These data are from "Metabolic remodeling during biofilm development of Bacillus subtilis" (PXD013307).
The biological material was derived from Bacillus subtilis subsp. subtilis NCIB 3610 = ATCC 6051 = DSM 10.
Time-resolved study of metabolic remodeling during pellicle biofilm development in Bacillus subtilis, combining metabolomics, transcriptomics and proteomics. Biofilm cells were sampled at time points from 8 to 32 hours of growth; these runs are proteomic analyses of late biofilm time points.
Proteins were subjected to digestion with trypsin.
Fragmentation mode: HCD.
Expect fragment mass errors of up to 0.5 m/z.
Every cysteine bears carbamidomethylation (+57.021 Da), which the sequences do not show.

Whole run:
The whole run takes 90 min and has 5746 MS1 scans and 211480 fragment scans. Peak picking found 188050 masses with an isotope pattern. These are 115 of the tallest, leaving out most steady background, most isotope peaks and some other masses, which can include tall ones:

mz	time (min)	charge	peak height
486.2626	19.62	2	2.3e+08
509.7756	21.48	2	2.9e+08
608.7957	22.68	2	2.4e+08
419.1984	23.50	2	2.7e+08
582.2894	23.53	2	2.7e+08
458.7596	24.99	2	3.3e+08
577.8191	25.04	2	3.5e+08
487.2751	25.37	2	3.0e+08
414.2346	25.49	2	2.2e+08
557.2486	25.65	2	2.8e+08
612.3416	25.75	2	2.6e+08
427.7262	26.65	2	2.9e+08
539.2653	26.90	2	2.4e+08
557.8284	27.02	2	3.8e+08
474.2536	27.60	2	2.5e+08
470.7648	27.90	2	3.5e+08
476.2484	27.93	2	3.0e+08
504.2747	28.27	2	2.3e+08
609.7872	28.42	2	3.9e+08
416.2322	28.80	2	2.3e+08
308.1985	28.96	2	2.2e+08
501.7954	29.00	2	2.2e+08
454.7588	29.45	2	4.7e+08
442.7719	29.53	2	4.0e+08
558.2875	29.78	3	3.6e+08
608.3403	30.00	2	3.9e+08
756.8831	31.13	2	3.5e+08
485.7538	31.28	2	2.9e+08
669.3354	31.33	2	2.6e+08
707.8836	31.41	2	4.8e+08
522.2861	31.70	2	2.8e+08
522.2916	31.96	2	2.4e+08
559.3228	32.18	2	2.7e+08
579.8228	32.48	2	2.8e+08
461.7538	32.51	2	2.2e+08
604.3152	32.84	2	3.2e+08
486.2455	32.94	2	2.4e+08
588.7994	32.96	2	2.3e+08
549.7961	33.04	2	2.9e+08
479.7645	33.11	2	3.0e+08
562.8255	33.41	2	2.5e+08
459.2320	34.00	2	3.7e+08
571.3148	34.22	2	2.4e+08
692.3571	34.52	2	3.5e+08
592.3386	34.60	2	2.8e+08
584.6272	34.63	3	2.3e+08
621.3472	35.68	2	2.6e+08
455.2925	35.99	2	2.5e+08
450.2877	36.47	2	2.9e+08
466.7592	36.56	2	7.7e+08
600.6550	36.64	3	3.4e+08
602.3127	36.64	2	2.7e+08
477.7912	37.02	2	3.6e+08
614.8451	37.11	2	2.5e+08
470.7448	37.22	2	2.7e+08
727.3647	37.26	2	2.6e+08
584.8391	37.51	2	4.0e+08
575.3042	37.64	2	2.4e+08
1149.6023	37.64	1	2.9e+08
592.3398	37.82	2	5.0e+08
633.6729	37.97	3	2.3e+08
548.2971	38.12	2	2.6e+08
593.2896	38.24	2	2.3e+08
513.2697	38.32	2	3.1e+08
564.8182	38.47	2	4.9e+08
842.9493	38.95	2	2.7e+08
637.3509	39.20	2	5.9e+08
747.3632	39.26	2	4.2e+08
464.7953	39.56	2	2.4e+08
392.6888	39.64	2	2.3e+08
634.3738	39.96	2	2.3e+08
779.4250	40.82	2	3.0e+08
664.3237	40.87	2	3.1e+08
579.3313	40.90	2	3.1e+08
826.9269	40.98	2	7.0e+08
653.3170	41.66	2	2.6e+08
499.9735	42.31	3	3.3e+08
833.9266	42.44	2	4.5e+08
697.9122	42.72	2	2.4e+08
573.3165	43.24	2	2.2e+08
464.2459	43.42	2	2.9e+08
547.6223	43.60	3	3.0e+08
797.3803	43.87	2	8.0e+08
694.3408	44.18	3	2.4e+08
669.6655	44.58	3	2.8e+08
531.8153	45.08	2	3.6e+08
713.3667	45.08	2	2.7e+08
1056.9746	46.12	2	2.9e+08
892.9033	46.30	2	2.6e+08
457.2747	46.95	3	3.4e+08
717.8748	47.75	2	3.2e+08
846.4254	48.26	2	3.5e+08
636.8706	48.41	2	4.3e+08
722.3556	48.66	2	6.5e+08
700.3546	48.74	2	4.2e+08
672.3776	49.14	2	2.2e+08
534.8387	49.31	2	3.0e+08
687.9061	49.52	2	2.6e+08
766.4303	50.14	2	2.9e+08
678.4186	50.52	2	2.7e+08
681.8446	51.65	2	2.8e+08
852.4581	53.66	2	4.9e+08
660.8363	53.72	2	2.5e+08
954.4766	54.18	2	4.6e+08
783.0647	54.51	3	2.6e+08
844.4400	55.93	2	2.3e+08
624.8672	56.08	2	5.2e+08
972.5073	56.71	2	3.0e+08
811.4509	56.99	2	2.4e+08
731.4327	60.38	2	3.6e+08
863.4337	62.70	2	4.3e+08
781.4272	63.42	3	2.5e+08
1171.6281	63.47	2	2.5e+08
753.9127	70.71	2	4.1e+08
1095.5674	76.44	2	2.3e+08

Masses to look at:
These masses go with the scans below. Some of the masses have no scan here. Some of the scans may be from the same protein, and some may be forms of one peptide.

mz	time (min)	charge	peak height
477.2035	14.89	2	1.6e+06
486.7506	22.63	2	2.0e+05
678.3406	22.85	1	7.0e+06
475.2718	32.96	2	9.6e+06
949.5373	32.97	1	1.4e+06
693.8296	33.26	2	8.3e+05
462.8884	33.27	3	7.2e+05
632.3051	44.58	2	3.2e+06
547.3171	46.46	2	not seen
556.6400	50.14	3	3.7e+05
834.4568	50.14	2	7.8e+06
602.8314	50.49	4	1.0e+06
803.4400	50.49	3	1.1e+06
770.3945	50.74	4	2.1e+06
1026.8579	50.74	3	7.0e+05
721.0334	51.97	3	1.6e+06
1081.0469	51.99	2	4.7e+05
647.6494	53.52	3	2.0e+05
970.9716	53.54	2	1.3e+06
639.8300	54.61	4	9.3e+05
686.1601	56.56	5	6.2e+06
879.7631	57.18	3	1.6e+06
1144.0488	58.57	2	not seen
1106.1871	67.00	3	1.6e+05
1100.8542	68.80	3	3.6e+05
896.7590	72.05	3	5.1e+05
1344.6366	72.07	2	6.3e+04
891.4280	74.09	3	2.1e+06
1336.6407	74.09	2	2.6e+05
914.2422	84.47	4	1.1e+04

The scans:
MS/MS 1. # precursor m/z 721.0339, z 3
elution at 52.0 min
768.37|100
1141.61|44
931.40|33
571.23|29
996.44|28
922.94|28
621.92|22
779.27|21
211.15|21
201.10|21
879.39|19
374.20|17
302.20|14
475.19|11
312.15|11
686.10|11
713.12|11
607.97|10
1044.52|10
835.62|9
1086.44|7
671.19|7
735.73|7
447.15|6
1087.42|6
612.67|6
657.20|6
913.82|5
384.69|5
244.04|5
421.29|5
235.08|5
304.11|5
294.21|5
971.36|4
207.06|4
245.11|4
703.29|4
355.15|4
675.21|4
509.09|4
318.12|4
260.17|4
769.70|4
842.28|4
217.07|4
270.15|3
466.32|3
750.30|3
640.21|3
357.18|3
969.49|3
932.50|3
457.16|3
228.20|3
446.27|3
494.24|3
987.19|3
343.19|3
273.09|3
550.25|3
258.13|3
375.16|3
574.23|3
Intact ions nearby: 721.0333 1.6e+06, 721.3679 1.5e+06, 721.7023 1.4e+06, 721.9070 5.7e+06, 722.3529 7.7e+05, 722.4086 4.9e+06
Peptide: GLFSSISVGVKDEEYEFVR (confidence 99%)
Source protein: GMP reductase (guaC, O05269)
Annotated peaks:
211.15,y(3)++
318.12,b(3)+
421.29,y(3)+
550.25,y(4)+
607.97,y(9)++
686.10,y(11)++
713.12,y(5)+
779.27,y(13)++
835.62,y(14)++
842.28,y(6)+
879.39,y(15)++
922.94,y(16)++
971.36,y(7)+
996.44,y(17)++
1086.44,y(8)+
1087.42,y(8)+ isotope

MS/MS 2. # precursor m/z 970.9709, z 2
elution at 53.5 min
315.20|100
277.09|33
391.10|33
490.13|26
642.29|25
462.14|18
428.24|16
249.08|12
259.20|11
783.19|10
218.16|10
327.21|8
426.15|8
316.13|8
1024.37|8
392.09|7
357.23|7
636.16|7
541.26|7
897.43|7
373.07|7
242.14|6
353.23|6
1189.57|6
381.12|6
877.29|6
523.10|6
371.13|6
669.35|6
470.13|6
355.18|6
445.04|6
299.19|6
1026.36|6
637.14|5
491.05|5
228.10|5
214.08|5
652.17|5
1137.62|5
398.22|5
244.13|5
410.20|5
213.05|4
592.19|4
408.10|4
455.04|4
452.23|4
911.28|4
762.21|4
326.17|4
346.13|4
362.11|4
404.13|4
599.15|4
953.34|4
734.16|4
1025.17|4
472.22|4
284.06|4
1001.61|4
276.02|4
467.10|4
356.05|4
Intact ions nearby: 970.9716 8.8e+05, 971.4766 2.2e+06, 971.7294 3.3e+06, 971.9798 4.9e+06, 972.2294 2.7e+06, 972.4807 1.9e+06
Peptide: M(ox)ENVFDYEDIQLIPAK (confidence 99%)
Source protein: GMP reductase (guaC, O05269)
Annotated peaks:
218.16,y(2)+
249.08,a(2)+
277.09,b(2)+
315.20,y(3)+
373.07,b(3)-H2O+
391.10,b(3)+
392.09,b(3)+ isotope
410.20,y(4)-H2O+
428.24,y(4)+
462.14,a(4)+
472.22,b(4)-H2O+
490.13,b(4)+
491.05,b(4)+ isotope
541.26,y(5)+
669.35,y(6)+
734.16,b(6)-H2O+
1026.36,b(8)-H2O+
1189.57,y(10)+

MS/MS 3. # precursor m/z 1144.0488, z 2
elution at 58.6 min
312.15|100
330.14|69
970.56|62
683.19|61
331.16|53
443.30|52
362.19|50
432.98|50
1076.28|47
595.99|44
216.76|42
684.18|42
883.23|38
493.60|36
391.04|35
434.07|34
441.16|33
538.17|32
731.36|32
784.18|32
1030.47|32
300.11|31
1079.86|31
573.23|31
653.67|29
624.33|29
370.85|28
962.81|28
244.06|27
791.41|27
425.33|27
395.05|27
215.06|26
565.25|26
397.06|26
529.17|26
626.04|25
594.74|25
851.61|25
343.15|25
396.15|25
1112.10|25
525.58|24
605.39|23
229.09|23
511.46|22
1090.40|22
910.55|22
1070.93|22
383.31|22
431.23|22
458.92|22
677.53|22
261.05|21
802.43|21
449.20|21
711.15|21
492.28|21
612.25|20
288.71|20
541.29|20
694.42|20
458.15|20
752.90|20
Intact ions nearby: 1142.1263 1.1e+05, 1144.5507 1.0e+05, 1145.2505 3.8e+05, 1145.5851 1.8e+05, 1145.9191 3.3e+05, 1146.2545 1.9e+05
Peptide: DTLIEMEQDLQSSISYAGGTK selected as M+1 (confidence 90%)
Source protein: GMP reductase (guaC, O05269)
Annotated peaks:
216.76,b(2)+
312.15,b(3)-H2O+
330.14,b(3)+
362.19,y(4)+
432.98,y(5)+
443.30,b(4)+
595.99,y(6)+
683.19,y(7)+
883.23,y(9)+
970.56,y(10)+

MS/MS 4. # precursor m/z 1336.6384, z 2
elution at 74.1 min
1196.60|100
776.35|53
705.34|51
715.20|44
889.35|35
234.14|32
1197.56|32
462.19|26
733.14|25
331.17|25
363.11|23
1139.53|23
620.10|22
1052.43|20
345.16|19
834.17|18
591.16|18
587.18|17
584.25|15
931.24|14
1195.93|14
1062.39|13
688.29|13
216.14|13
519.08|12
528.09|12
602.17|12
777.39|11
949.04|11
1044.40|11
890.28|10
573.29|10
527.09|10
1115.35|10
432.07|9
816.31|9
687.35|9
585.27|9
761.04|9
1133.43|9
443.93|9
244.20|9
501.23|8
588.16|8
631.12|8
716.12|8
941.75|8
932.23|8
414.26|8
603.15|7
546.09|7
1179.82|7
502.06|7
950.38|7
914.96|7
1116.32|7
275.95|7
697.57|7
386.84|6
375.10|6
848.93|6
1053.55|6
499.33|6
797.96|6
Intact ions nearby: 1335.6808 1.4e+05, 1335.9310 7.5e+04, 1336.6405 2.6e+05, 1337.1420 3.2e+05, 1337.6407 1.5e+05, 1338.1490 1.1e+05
Peptide: GMSQDTITDLATEIGSYLANEVESK (confidence 99%)
Source protein: Uncharacterized protein YmfJ (ymfJ, O31768)
Annotated peaks:
216.14,y(2)-H2O+
234.14,y(2)+
275.95,b(3)+
363.11,y(3)+
462.19,y(4)+
519.08,b(5)+
573.29,y(5)-H2O+
591.16,y(5)+
602.17,b(6)-H2O+
620.10,b(6)+
687.35,y(6)-H2O+
688.29,y(6)-NH3+
705.34,y(6)+
715.20,b(7)-H2O+
733.14,b(7)+
776.35,y(7)+
777.39,y(7)+ isotope
816.31,b(8)-H2O+
834.17,b(8)+
889.35,y(8)+
890.28,y(8)+ isotope
931.24,b(9)-H2O+
1044.40,b(10)-H2O+
1052.43,y(9)+
1053.55,y(9)+ isotope
1062.39,b(10)+
1115.35,b(11)-H2O+
1133.43,b(11)+
1139.53,y(10)+
1196.60,y(11)+
1197.56,y(11)+ isotope

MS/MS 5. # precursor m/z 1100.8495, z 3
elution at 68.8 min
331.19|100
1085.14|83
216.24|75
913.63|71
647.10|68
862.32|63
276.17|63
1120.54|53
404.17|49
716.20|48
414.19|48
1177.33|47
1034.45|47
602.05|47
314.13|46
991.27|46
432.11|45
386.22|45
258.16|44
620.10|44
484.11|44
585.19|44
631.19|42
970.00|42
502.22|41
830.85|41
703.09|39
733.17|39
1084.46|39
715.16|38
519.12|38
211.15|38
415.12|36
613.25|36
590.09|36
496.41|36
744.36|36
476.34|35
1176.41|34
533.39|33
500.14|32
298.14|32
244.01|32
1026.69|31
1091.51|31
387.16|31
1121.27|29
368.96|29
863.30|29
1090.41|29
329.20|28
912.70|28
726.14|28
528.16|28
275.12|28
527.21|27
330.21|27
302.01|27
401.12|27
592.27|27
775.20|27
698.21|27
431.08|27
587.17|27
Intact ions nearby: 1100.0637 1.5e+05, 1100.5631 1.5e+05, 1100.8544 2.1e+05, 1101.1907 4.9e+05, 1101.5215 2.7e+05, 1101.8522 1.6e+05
Compared with scan 4, this peptide measures about 628.26 Da heavier. Recurring here: that scan's b(5)+, b(6)+ and b(7)+. Moved by the same mass: that scan's y(2)+ to 862.32 (y(7)+ here), y(3)+ to 991.27 (y(8)+ here), y(4)+ to 1090.41 (y(9)+ here).
Peptide: GMSQDTITDLATEIGSYLANEVESKNEQEK (confidence 99%)
Source protein: Uncharacterized protein YmfJ (ymfJ, O31768)
Annotated peaks:
276.17,y(2)+
404.17,y(3)+ or b(4)+
519.12,b(5)+
533.39,y(4)+
590.09,y(15)+++
592.27,a(6)+
620.10,b(6)+
647.10,y(5)+
733.17,b(7)+
775.20,y(6)+
862.32,y(7)+
863.30,y(7)+ isotope
912.70,y(16)++
991.27,y(8)+
1084.46,y(19)++
1090.41,y(9)+
1176.41,y(21)++

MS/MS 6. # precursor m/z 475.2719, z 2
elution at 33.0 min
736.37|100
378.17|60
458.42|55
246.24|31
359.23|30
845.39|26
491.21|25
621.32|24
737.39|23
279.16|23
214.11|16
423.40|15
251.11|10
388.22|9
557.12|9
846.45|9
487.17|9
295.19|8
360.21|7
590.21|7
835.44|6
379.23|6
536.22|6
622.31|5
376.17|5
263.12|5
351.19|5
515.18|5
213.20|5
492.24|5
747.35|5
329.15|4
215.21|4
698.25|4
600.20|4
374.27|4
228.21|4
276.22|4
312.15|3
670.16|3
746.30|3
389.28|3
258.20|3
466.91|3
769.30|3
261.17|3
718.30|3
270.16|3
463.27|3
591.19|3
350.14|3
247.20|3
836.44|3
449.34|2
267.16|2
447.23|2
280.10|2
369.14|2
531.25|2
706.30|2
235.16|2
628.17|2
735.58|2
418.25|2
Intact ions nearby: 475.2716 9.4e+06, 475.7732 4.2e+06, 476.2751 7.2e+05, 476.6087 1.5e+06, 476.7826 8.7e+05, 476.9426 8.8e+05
Peptide: NVDYVIVK (confidence 99%)
Source protein: GMP reductase (guaC, O05269)
Annotated peaks:
214.11,b(2)+
246.24,y(2)+
312.15,b(3)-NH3+
329.15,b(3)+
359.23,y(3)+
360.21,y(3)+ isotope
458.42,y(4)+
621.32,y(5)+
622.31,y(5)+ isotope
736.37,y(6)+
737.39,y(6)+ isotope
835.44,y(7)+
836.44,y(7)+ isotope

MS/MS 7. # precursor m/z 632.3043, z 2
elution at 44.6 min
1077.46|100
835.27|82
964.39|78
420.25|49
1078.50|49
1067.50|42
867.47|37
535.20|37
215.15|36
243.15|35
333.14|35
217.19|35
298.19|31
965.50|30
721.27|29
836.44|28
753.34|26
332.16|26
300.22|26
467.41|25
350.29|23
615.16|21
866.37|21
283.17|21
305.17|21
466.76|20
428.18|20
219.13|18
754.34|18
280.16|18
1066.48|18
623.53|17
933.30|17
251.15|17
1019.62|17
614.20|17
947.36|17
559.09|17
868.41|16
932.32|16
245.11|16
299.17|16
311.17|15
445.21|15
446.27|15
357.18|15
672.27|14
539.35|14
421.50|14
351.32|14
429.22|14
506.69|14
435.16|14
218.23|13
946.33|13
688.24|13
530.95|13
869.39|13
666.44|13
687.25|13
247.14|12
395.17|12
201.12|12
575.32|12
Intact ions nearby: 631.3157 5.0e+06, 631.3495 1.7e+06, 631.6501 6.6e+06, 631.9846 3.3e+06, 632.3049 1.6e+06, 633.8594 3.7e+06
Peptide: SVLENWDSWK (confidence 99%)
Source protein: Uncharacterized protein YmfJ (ymfJ, O31768)
Annotated peaks:
300.22,b(3)+
333.14,y(2)+
420.25,y(3)+
429.22,b(4)+
535.20,y(4)+
539.35,y(8)++
623.53,parent-H2O++
721.27,y(5)+
835.27,y(6)+
836.44,y(6)+ isotope
946.33,y(7)-H2O+
947.36,y(7)-NH3+
964.39,y(7)+
965.50,y(7)+ isotope
1077.46,y(8)+
1078.50,y(8)+ isotope

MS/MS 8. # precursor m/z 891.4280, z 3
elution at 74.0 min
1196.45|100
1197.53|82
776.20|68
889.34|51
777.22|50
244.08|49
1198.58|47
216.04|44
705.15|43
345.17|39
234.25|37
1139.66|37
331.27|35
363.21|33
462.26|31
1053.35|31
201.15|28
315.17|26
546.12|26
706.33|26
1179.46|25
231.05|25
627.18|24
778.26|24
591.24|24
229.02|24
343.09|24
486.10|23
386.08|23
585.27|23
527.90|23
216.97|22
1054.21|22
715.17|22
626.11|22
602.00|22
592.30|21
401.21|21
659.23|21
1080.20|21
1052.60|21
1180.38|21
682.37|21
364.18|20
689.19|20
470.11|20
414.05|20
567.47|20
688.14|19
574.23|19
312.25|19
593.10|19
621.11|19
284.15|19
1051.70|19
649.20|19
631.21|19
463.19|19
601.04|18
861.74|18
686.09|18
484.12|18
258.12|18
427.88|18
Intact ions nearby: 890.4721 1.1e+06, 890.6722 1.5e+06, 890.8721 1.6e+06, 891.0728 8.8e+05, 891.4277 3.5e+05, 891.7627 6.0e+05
The same neutral mass as scan 4, in a different charge state and at about the same time. The peaks in common include scan 4's y(4)+, y(5)+, y(6)+, y(7)+, y(8)+, y(9)+, y(10)+ and y(11)+.
Peptide: GMSQDTITDLATEIGSYLANEVESK (confidence 90%)
Source protein: Uncharacterized protein YmfJ (ymfJ, O31768)
Annotated peaks:
234.25,y(2)+
258.12,b(3)-H2O+
363.21,y(3)+
386.08,b(4)-H2O+
462.26,y(4)+
574.23,y(5)-NH3+
591.24,y(5)+
682.37,b(13)++
705.15,y(6)+
706.33,y(6)+ isotope
715.17,b(7)-H2O+
776.20,y(7)+
889.34,y(8)+
1052.60,y(9)+
1139.66,y(10)+
1179.46,y(11)-NH3+
1180.38,y(11)-NH3+ isotope
1196.45,y(11)+
1197.53,y(11)+ isotope

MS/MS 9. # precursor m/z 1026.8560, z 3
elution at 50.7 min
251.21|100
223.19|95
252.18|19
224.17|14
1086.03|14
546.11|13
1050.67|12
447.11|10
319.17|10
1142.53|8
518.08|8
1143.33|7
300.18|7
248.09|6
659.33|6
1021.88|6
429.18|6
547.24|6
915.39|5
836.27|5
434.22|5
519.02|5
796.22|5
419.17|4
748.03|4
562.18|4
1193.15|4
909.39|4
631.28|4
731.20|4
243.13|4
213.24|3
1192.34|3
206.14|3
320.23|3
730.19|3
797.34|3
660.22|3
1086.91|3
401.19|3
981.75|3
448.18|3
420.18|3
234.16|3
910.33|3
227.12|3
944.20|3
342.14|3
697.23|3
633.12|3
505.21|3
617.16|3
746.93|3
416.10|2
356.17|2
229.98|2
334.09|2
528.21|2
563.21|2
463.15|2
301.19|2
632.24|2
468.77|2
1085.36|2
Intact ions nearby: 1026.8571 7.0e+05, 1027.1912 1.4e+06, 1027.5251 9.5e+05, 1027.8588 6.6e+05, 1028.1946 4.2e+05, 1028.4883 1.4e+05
Peptide: HLPDSFVIAGNVGTPEAVRELENAGADATK (confidence 98%)
Source protein: GMP reductase (guaC, O05269)
Annotated peaks:
223.19,a(2)+
248.09,y(2)+
251.21,b(2)+
319.17,y(3)+
434.22,y(4)+
463.15,b(4)+
505.21,y(5)+
562.18,y(6)+
697.23,b(6)+
909.39,b(8)+
1086.03,y(22)++
1142.53,y(23)++

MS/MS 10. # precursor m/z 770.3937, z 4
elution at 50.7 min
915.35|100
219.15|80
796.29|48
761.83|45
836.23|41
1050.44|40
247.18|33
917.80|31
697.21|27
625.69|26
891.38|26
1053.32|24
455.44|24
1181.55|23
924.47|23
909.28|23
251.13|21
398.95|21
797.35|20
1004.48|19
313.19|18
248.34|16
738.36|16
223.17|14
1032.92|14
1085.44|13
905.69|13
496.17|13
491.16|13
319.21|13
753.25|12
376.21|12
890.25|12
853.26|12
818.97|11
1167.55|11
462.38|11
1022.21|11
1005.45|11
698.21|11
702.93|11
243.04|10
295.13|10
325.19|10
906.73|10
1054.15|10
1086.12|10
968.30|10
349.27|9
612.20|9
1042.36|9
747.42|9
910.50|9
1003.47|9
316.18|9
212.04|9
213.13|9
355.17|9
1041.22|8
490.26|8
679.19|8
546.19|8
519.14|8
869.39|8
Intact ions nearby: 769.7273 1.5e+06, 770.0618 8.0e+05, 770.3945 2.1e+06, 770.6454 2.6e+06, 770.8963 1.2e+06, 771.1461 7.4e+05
Same neutral mass as scan 9, at another charge and at about the same time. Shared peaks include that scan's b(2)+, b(6)+, b(8)+ and y(3)+.
Peptide: HLPDSFVIAGNVGTPEAVRELENAGADATK (confidence 90%)
Source protein: GMP reductase (guaC, O05269)
Annotated peaks:
251.13,b(2)+
319.21,y(3)+
349.27,b(6)++
455.44,b(8)++
679.19,b(6)-H2O+
697.21,b(6)+
698.21,b(6)+ isotope
747.42,y(8)+
753.25,b(15)++
761.83,y(23)+++
796.29,b(7)+
797.35,b(7)+ isotope
836.23,y(16)++
891.38,b(8)-H2O+
909.28,b(8)+
915.35,y(18)++
1050.44,y(21)++
1085.44,y(22)++

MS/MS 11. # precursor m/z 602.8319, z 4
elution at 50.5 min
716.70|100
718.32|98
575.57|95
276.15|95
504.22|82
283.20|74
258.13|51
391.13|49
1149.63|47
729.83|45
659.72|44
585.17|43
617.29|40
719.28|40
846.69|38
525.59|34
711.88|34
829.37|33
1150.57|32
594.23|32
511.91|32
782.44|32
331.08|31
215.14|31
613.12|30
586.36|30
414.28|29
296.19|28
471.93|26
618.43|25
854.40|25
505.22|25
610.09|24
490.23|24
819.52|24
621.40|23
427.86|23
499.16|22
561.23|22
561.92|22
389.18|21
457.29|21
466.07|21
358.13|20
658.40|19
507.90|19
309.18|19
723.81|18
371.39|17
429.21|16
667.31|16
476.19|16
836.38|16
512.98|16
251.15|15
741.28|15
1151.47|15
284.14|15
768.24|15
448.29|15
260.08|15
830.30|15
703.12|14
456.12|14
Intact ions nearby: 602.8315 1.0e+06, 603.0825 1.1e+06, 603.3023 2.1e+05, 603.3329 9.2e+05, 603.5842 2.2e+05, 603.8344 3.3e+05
Peptide: LGGHTFKLPVVPANMQTIIDEK (confidence 99%)
Source protein: GMP reductase (guaC, O05269)
Annotated peaks:
276.15,y(2)+
309.18,y(5)++
371.39,b(7)++
391.13,y(3)+
427.86,b(8)++
466.07,b(5)+
476.19,b(9)++
504.22,y(4)+
505.22,y(4)+ isotope
575.57,b(11)++
613.12,b(6)+
617.29,y(5)+
621.40,y(11)-H2O++
659.72,b(13)++
711.88,b(20)+++
716.70,b(14)++
718.32,y(6)+
719.28,y(6)+ isotope
729.83,y(13)++
741.28,b(7)+
854.40,b(8)+
1149.63,b(11)+
1150.57,b(11)+ isotope

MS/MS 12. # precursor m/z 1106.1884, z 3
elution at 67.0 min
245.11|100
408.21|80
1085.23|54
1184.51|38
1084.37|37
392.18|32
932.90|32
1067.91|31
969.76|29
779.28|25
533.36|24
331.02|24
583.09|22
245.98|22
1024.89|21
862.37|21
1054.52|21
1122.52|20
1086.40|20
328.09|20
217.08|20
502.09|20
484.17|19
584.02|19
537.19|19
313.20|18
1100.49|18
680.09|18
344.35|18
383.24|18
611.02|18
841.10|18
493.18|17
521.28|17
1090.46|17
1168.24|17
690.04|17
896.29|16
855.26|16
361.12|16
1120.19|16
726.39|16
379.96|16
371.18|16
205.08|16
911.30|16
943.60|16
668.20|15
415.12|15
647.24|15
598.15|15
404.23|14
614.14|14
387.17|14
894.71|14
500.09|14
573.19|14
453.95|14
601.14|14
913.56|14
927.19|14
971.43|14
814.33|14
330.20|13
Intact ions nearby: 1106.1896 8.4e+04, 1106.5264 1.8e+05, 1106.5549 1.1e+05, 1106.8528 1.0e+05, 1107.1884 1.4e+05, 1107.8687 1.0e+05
Against scan 5, the neutral mass is about 16.02 Da heavier. Shared peaks include scan 5's y(4)+, y(5)+, y(7)+, y(9)+ and y(19)++.
Peptide: GM(ox)SQDTITDLATEIGSYLANEVESKNEQEK (confidence 90%)
Source protein: Uncharacterized protein YmfJ (ymfJ, O31768)
Annotated peaks:
205.08,b(2)+
387.17,y(3)-NH3+
392.18,a(4)+
404.23,y(3)+
533.36,y(4)+
647.24,y(5)+
841.10,y(14)++
862.37,y(7)+
894.71,y(24)+++
969.76,y(17)++
1084.37,y(19)++
1090.46,y(9)+
1100.49,parent-H2O+++
1120.19,y(20)++

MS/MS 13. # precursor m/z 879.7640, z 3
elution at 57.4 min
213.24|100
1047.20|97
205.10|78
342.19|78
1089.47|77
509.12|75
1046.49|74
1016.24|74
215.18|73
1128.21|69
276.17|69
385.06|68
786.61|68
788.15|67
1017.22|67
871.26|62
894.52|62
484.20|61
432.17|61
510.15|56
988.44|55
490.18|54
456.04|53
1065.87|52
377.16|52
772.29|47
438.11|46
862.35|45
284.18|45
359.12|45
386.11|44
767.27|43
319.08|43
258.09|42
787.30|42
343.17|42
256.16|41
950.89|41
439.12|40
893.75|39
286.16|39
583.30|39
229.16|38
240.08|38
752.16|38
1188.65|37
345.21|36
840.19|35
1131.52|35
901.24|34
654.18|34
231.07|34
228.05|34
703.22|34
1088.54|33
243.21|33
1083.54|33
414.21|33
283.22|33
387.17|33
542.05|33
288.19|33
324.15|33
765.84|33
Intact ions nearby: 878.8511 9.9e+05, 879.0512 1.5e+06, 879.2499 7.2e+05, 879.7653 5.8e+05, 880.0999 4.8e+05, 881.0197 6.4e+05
Peptide: FGATMVMIGSLFAGHEESPGQTIEK (confidence 90%)
Source protein: GMP reductase (guaC, O05269)
Annotated peaks:
205.10,b(2)+
276.17,y(2)+ or b(3)+
377.16,b(4)+
490.18,y(4)+ or b(5)-H2O+
765.84,y(14)++
772.29,y(7)+
988.44,y(9)+
1016.24,y(19)++
1131.52,y(21)++

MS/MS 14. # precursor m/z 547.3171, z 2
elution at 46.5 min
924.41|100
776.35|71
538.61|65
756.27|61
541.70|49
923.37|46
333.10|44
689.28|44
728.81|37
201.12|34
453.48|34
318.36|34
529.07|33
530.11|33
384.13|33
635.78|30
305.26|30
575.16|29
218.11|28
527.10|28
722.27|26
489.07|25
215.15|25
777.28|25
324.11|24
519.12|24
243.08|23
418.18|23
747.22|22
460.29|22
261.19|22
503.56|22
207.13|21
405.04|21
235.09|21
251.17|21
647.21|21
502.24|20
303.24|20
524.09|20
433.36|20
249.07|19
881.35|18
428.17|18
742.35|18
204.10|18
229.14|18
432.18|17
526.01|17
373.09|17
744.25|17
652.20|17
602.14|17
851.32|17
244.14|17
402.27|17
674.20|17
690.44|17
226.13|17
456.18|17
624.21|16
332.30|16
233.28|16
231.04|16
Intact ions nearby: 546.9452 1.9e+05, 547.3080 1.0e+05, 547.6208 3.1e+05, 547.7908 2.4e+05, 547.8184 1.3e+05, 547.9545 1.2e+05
Peptide: GLFSSISVGVK (confidence 99%)
Source protein: GMP reductase (guaC, O05269)
Annotated peaks:
303.24,y(3)+
384.13,y(4)-H2O+
402.27,y(4)+
405.04,b(4)+
489.07,y(5)+
602.14,y(6)+
674.20,b(7)-H2O+
689.28,y(7)+
690.44,y(7)+ isotope
776.35,y(8)+
777.28,y(8)+ isotope
923.37,y(9)+

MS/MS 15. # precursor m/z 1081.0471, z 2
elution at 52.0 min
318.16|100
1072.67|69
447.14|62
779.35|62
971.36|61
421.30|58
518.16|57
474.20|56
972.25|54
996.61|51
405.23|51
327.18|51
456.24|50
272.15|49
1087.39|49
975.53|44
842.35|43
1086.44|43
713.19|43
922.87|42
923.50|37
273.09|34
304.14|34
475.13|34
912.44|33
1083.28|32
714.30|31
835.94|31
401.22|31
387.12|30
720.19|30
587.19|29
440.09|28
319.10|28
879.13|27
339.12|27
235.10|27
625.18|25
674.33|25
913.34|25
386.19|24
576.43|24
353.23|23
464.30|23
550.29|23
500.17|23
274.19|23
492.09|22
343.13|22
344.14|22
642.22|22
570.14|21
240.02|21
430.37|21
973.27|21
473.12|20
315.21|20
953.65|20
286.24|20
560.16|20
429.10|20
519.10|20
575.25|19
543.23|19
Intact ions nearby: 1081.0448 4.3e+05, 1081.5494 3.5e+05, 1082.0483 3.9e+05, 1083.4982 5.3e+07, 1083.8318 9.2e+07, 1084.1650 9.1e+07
The same neutral mass as scan 1, at another charge and at about the same time. Recurring here: scan 1's y(3)+, y(4)+, y(5)+, y(6)+, y(7)+, y(8)+, y(13)++ and y(15)++.
Peptide: GLFSSISVGVKDEEYEFVR (confidence 99%)
Source protein: GMP reductase (guaC, O05269)
Annotated peaks:
274.19,y(2)+
318.16,b(3)+
387.12,b(4)-H2O+
405.23,b(4)+
421.30,y(3)+
464.30,a(5)+
474.20,b(5)-H2O+
492.09,b(5)+
550.29,y(4)+
674.33,b(7)-H2O+
713.19,y(5)+
779.35,y(13)++
842.35,y(6)+
879.13,y(15)++
971.36,y(7)+
1086.44,y(8)+

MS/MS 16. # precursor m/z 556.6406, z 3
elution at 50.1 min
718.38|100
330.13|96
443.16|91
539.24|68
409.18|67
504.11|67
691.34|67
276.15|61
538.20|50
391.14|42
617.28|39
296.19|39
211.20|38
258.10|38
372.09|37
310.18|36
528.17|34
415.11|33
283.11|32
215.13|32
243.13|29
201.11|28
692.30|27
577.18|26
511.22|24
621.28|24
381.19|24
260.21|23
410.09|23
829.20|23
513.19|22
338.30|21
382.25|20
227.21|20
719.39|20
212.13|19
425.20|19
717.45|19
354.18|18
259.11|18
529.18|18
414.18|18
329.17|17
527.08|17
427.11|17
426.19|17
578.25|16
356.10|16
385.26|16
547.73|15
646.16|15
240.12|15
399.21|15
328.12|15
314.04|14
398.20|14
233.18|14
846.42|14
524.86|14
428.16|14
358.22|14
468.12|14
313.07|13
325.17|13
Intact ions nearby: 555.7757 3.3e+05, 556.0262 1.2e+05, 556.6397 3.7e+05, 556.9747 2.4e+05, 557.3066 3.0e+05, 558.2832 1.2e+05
Compared with scan 11, the neutral mass is about 740.40 Da lighter. Recurring here: that scan's y(2)+, y(3)+, y(4)+, y(5)+ and y(6)+. Moved by the same mass: scan 11's b(11)+ to 409.18 (b(4)+ here).
Peptide: LPVVPANMQTIIDEK (confidence 99%)
Source protein: GMP reductase (guaC, O05269)
Annotated peaks:
211.20,b(2)+
276.15,y(2)+
310.18,b(3)+
381.19,a(4)+
391.14,y(3)+
409.18,b(4)+
410.09,b(4)+ isotope
504.11,y(4)+
617.28,y(5)+
691.34,b(7)+
692.30,b(7)+ isotope
718.38,y(6)+
719.39,y(6)+ isotope
846.42,y(7)+

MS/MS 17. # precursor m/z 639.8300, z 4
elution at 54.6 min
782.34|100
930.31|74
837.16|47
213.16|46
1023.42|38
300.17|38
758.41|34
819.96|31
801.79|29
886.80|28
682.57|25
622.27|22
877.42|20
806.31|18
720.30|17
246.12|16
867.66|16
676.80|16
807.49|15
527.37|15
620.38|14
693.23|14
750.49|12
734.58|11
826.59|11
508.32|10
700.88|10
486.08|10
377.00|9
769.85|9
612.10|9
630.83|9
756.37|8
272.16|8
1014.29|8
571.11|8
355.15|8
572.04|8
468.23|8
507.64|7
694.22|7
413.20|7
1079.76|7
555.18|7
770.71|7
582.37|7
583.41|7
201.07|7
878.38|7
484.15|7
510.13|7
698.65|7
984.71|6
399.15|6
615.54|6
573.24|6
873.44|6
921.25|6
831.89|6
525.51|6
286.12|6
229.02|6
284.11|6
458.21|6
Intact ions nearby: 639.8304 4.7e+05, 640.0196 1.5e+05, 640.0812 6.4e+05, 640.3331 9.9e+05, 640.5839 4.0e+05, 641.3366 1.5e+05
Peptide: VLADLWSVASKDEQHAIANMMVK (confidence 99%)
Source protein: Uncharacterized protein YmfJ (ymfJ, O31768)
Annotated peaks:
213.16,b(2)+
229.02,y(2)-NH3+
246.12,y(2)+
284.11,b(3)+
399.15,b(4)+
620.38,y(17)+++
622.27,y(5)+
682.57,y(18)+++
693.23,y(6)+
694.22,y(6)+ isotope
720.30,y(19)+++
782.34,y(21)+++
801.79,y(14)++
806.31,y(7)+
819.96,y(22)+++
837.16,y(15)++
877.42,y(8)+
878.38,y(8)+ isotope
886.80,y(16)++
930.31,y(17)++
1023.42,y(18)++
1079.76,y(19)++

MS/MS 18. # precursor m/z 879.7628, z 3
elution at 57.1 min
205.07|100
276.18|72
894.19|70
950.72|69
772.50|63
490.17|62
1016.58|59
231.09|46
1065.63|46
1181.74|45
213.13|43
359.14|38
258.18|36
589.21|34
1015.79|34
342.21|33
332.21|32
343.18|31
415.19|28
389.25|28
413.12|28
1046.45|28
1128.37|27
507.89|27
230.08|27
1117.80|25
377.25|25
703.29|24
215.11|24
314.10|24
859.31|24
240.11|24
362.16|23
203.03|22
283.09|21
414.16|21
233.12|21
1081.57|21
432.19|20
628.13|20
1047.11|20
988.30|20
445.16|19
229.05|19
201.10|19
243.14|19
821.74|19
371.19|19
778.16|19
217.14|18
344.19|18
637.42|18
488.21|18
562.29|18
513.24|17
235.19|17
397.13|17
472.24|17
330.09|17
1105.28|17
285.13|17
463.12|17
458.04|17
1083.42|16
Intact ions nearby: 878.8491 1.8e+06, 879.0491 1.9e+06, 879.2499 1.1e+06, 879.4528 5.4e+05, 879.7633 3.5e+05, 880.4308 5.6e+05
The same precursor as scan 13 and at about the same time. Recurring here: that scan's b(2)+, b(4)+, y(7)+ and y(19)++.
Peptide: FGATMVMIGSLFAGHEESPGQTIEK (confidence 99%)
Source protein: GMP reductase (guaC, O05269)
Annotated peaks:
205.07,b(2)+
258.18,b(3)-H2O+ or y(2)-H2O+
276.18,y(2)+ or b(3)+
359.14,b(4)-H2O+
377.25,b(4)+
389.25,y(3)+
490.17,y(4)+
772.50,y(7)+
894.19,y(17)++
950.72,y(18)++
1015.79,y(19)++
1065.63,y(20)++
1181.74,y(22)++ or b(23)++

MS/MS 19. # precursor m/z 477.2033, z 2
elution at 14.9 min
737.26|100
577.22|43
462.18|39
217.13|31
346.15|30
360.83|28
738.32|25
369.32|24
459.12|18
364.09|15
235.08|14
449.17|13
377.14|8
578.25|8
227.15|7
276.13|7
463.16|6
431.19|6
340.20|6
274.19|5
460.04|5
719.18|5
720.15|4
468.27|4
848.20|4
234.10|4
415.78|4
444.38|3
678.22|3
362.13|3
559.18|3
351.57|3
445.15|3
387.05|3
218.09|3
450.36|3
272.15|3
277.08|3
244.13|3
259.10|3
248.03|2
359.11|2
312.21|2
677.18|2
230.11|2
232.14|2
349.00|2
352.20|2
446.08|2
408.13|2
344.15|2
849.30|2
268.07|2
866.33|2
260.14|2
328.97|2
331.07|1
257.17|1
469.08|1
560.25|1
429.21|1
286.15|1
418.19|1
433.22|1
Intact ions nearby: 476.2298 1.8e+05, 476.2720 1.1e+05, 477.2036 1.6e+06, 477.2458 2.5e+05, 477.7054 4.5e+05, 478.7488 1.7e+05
Peptide: SECDTSVR (confidence 99%)
Source protein: GMP reductase (guaC, O05269)
Annotated peaks:
217.13,b(2)+
274.19,y(2)+
349.00,a(3)+
359.11,b(3)-H2O+
369.32,y(6)++
377.14,b(3)+
462.18,y(4)+
463.16,y(4)+ isotope
559.18,y(5)-H2O+
577.22,y(5)+
578.25,y(5)+ isotope
719.18,y(6)-H2O+
737.26,y(6)+
738.32,y(6)+ isotope
848.20,y(7)-H2O+

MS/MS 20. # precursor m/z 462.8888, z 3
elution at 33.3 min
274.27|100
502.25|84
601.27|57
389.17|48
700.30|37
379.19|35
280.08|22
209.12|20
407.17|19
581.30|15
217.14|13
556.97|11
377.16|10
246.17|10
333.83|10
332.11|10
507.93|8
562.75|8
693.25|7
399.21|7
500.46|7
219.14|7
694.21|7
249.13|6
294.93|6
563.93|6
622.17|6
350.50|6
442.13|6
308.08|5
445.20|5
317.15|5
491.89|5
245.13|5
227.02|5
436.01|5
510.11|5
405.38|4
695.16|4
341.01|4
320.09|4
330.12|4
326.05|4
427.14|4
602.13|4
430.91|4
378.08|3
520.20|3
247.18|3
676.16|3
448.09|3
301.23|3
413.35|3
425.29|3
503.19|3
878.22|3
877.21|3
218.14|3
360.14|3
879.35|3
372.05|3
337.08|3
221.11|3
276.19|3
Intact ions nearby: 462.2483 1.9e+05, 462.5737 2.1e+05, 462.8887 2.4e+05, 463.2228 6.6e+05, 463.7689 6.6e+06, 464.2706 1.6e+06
Compared with scan 17, the neutral mass is about 1169.65 Da lighter. Shared peaks include scan 17's y(2)+, y(5)+ and y(6)+.
Peptide: DEQHAIANMMVK (confidence 90%)
Source protein: Uncharacterized protein YmfJ (ymfJ, O31768)
Annotated peaks:
217.14,a(2)+
227.02,b(2)-H2O+
245.13,b(2)+
246.17,y(2)+
377.16,y(3)+
378.08,y(3)+ isotope
507.93,y(9)++
510.11,b(4)+
581.30,b(5)+
622.17,y(5)+
693.25,y(6)+

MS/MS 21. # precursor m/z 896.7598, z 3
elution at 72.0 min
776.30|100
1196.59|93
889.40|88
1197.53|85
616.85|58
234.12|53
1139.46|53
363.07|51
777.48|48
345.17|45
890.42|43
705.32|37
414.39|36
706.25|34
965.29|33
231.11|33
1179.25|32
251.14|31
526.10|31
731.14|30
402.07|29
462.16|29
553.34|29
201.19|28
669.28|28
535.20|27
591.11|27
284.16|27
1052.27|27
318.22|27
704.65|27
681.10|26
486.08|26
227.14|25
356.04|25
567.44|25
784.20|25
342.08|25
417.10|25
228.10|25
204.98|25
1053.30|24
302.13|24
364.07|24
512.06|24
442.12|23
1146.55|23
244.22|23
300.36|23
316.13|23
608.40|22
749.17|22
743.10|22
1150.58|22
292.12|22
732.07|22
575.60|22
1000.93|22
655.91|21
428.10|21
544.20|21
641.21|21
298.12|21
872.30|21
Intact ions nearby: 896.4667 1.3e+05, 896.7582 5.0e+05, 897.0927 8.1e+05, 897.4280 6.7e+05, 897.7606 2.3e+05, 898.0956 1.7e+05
Compared with scan 4, the neutral mass is about 16.00 Da heavier. Recurring here: scan 4's y(3)+, y(4)+, y(5)+, y(6)+, y(7)+, y(8)+, y(10)+ and y(11)+. Shifted by that mass: scan 4's b(3)+ to 292.12, b(5)+ to 535.20, b(7)+ to 749.17.
Peptide: GM(ox)SQDTITDLATEIGSYLANEVESK (confidence 99%)
Source protein: Uncharacterized protein YmfJ (ymfJ, O31768)
Annotated peaks:
204.98,b(2)+
234.12,y(2)+
292.12,b(3)+
363.07,y(3)+
402.07,b(4)-H2O+
462.16,y(4)+
535.20,b(5)+
591.11,y(5)+
616.85,b(12)-H2O++
705.32,y(6)+
731.14,b(7)-H2O+
749.17,b(7)+
776.30,y(7)+
777.48,y(7)+ isotope
889.40,y(8)+
890.42,y(8)+ isotope
965.29,b(9)+
1139.46,y(10)+
1196.59,y(11)+
1197.53,y(11)+ isotope

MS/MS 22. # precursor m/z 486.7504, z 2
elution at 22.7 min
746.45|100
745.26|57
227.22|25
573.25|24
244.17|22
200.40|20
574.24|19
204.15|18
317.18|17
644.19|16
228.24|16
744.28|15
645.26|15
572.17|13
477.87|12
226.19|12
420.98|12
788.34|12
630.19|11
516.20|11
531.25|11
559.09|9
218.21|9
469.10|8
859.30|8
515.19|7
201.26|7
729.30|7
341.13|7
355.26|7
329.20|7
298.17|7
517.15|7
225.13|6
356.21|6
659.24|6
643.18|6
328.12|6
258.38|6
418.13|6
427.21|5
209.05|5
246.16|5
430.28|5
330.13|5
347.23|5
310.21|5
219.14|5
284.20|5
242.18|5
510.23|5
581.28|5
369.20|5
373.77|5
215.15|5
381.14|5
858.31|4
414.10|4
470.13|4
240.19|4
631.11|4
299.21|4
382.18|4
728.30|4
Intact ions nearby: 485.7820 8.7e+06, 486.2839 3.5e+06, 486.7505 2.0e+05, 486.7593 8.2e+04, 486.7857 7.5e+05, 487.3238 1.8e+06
Peptide: not identified

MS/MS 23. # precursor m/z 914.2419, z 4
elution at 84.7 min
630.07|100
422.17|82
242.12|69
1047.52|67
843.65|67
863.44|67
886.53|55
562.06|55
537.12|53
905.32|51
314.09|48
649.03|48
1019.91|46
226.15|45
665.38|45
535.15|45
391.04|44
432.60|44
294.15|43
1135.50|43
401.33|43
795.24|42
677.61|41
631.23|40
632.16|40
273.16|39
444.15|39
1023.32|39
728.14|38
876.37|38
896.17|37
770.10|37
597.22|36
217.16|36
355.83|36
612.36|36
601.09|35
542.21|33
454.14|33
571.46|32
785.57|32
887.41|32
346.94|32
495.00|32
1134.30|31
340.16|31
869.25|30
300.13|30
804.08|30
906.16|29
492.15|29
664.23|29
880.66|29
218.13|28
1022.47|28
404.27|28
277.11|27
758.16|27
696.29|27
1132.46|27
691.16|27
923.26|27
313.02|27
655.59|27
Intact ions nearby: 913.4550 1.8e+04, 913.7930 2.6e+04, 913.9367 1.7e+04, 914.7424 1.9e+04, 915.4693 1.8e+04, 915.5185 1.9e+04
Peptide: no peptide assigned

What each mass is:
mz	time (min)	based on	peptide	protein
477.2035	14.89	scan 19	SECDTSVR	guaC
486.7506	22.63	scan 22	not assigned	-
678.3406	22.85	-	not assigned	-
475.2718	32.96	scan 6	NVDYVIVK	guaC
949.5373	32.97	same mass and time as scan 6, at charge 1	NVDYVIVK	guaC
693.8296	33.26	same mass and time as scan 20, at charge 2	DEQHAIANMMVK	ymfJ
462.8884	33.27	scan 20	DEQHAIANMMVK	ymfJ
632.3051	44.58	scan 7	SVLENWDSWK	ymfJ
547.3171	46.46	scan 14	GLFSSISVGVK	guaC
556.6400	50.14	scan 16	LPVVPANMQTIIDEK	guaC
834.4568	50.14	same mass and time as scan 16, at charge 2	LPVVPANMQTIIDEK	guaC
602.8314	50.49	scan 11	LGGHTFKLPVVPANMQTIIDEK	guaC
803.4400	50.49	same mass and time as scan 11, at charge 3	LGGHTFKLPVVPANMQTIIDEK	guaC
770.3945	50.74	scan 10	HLPDSFVIAGNVGTPEAVRELENAGADATK	guaC
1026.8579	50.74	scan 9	HLPDSFVIAGNVGTPEAVRELENAGADATK	guaC
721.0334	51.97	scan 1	GLFSSISVGVKDEEYEFVR	guaC
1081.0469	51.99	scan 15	GLFSSISVGVKDEEYEFVR	guaC
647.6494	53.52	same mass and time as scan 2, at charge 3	M(ox)ENVFDYEDIQLIPAK	guaC
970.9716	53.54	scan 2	M(ox)ENVFDYEDIQLIPAK	guaC
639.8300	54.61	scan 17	VLADLWSVASKDEQHAIANMMVK	ymfJ
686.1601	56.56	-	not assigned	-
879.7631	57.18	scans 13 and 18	FGATMVMIGSLFAGHEESPGQTIEK	guaC
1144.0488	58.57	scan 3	DTLIEMEQDLQSSISYAGGTK selected as M+1	guaC
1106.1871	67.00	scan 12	GM(ox)SQDTITDLATEIGSYLANEVESKNEQEK	ymfJ
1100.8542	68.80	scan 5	GMSQDTITDLATEIGSYLANEVESKNEQEK	ymfJ
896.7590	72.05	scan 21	GM(ox)SQDTITDLATEIGSYLANEVESK	ymfJ
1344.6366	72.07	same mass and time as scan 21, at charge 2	GM(ox)SQDTITDLATEIGSYLANEVESK	ymfJ
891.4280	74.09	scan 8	GMSQDTITDLATEIGSYLANEVESK	ymfJ
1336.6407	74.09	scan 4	GMSQDTITDLATEIGSYLANEVESK	ymfJ
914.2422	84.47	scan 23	not assigned	-

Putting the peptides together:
- Scans 1, 2, 3, 6, 9, 10, 11, 13, 14, 15, 16, 18 and 19: 10 peptides of GMP reductase (guaC, O05269). These scans cover residues 1-16, 23-52, 85-103, 137-166, 222-246, 284-304 and 310-317 of its 326 residues.
- Scans 4, 5, 7, 8, 12, 17, 20 and 21: 5 peptides of Uncharacterized protein YmfJ (ymfJ, O31768). These scans cover residues 2-11 and 25-77 of its 85 residues.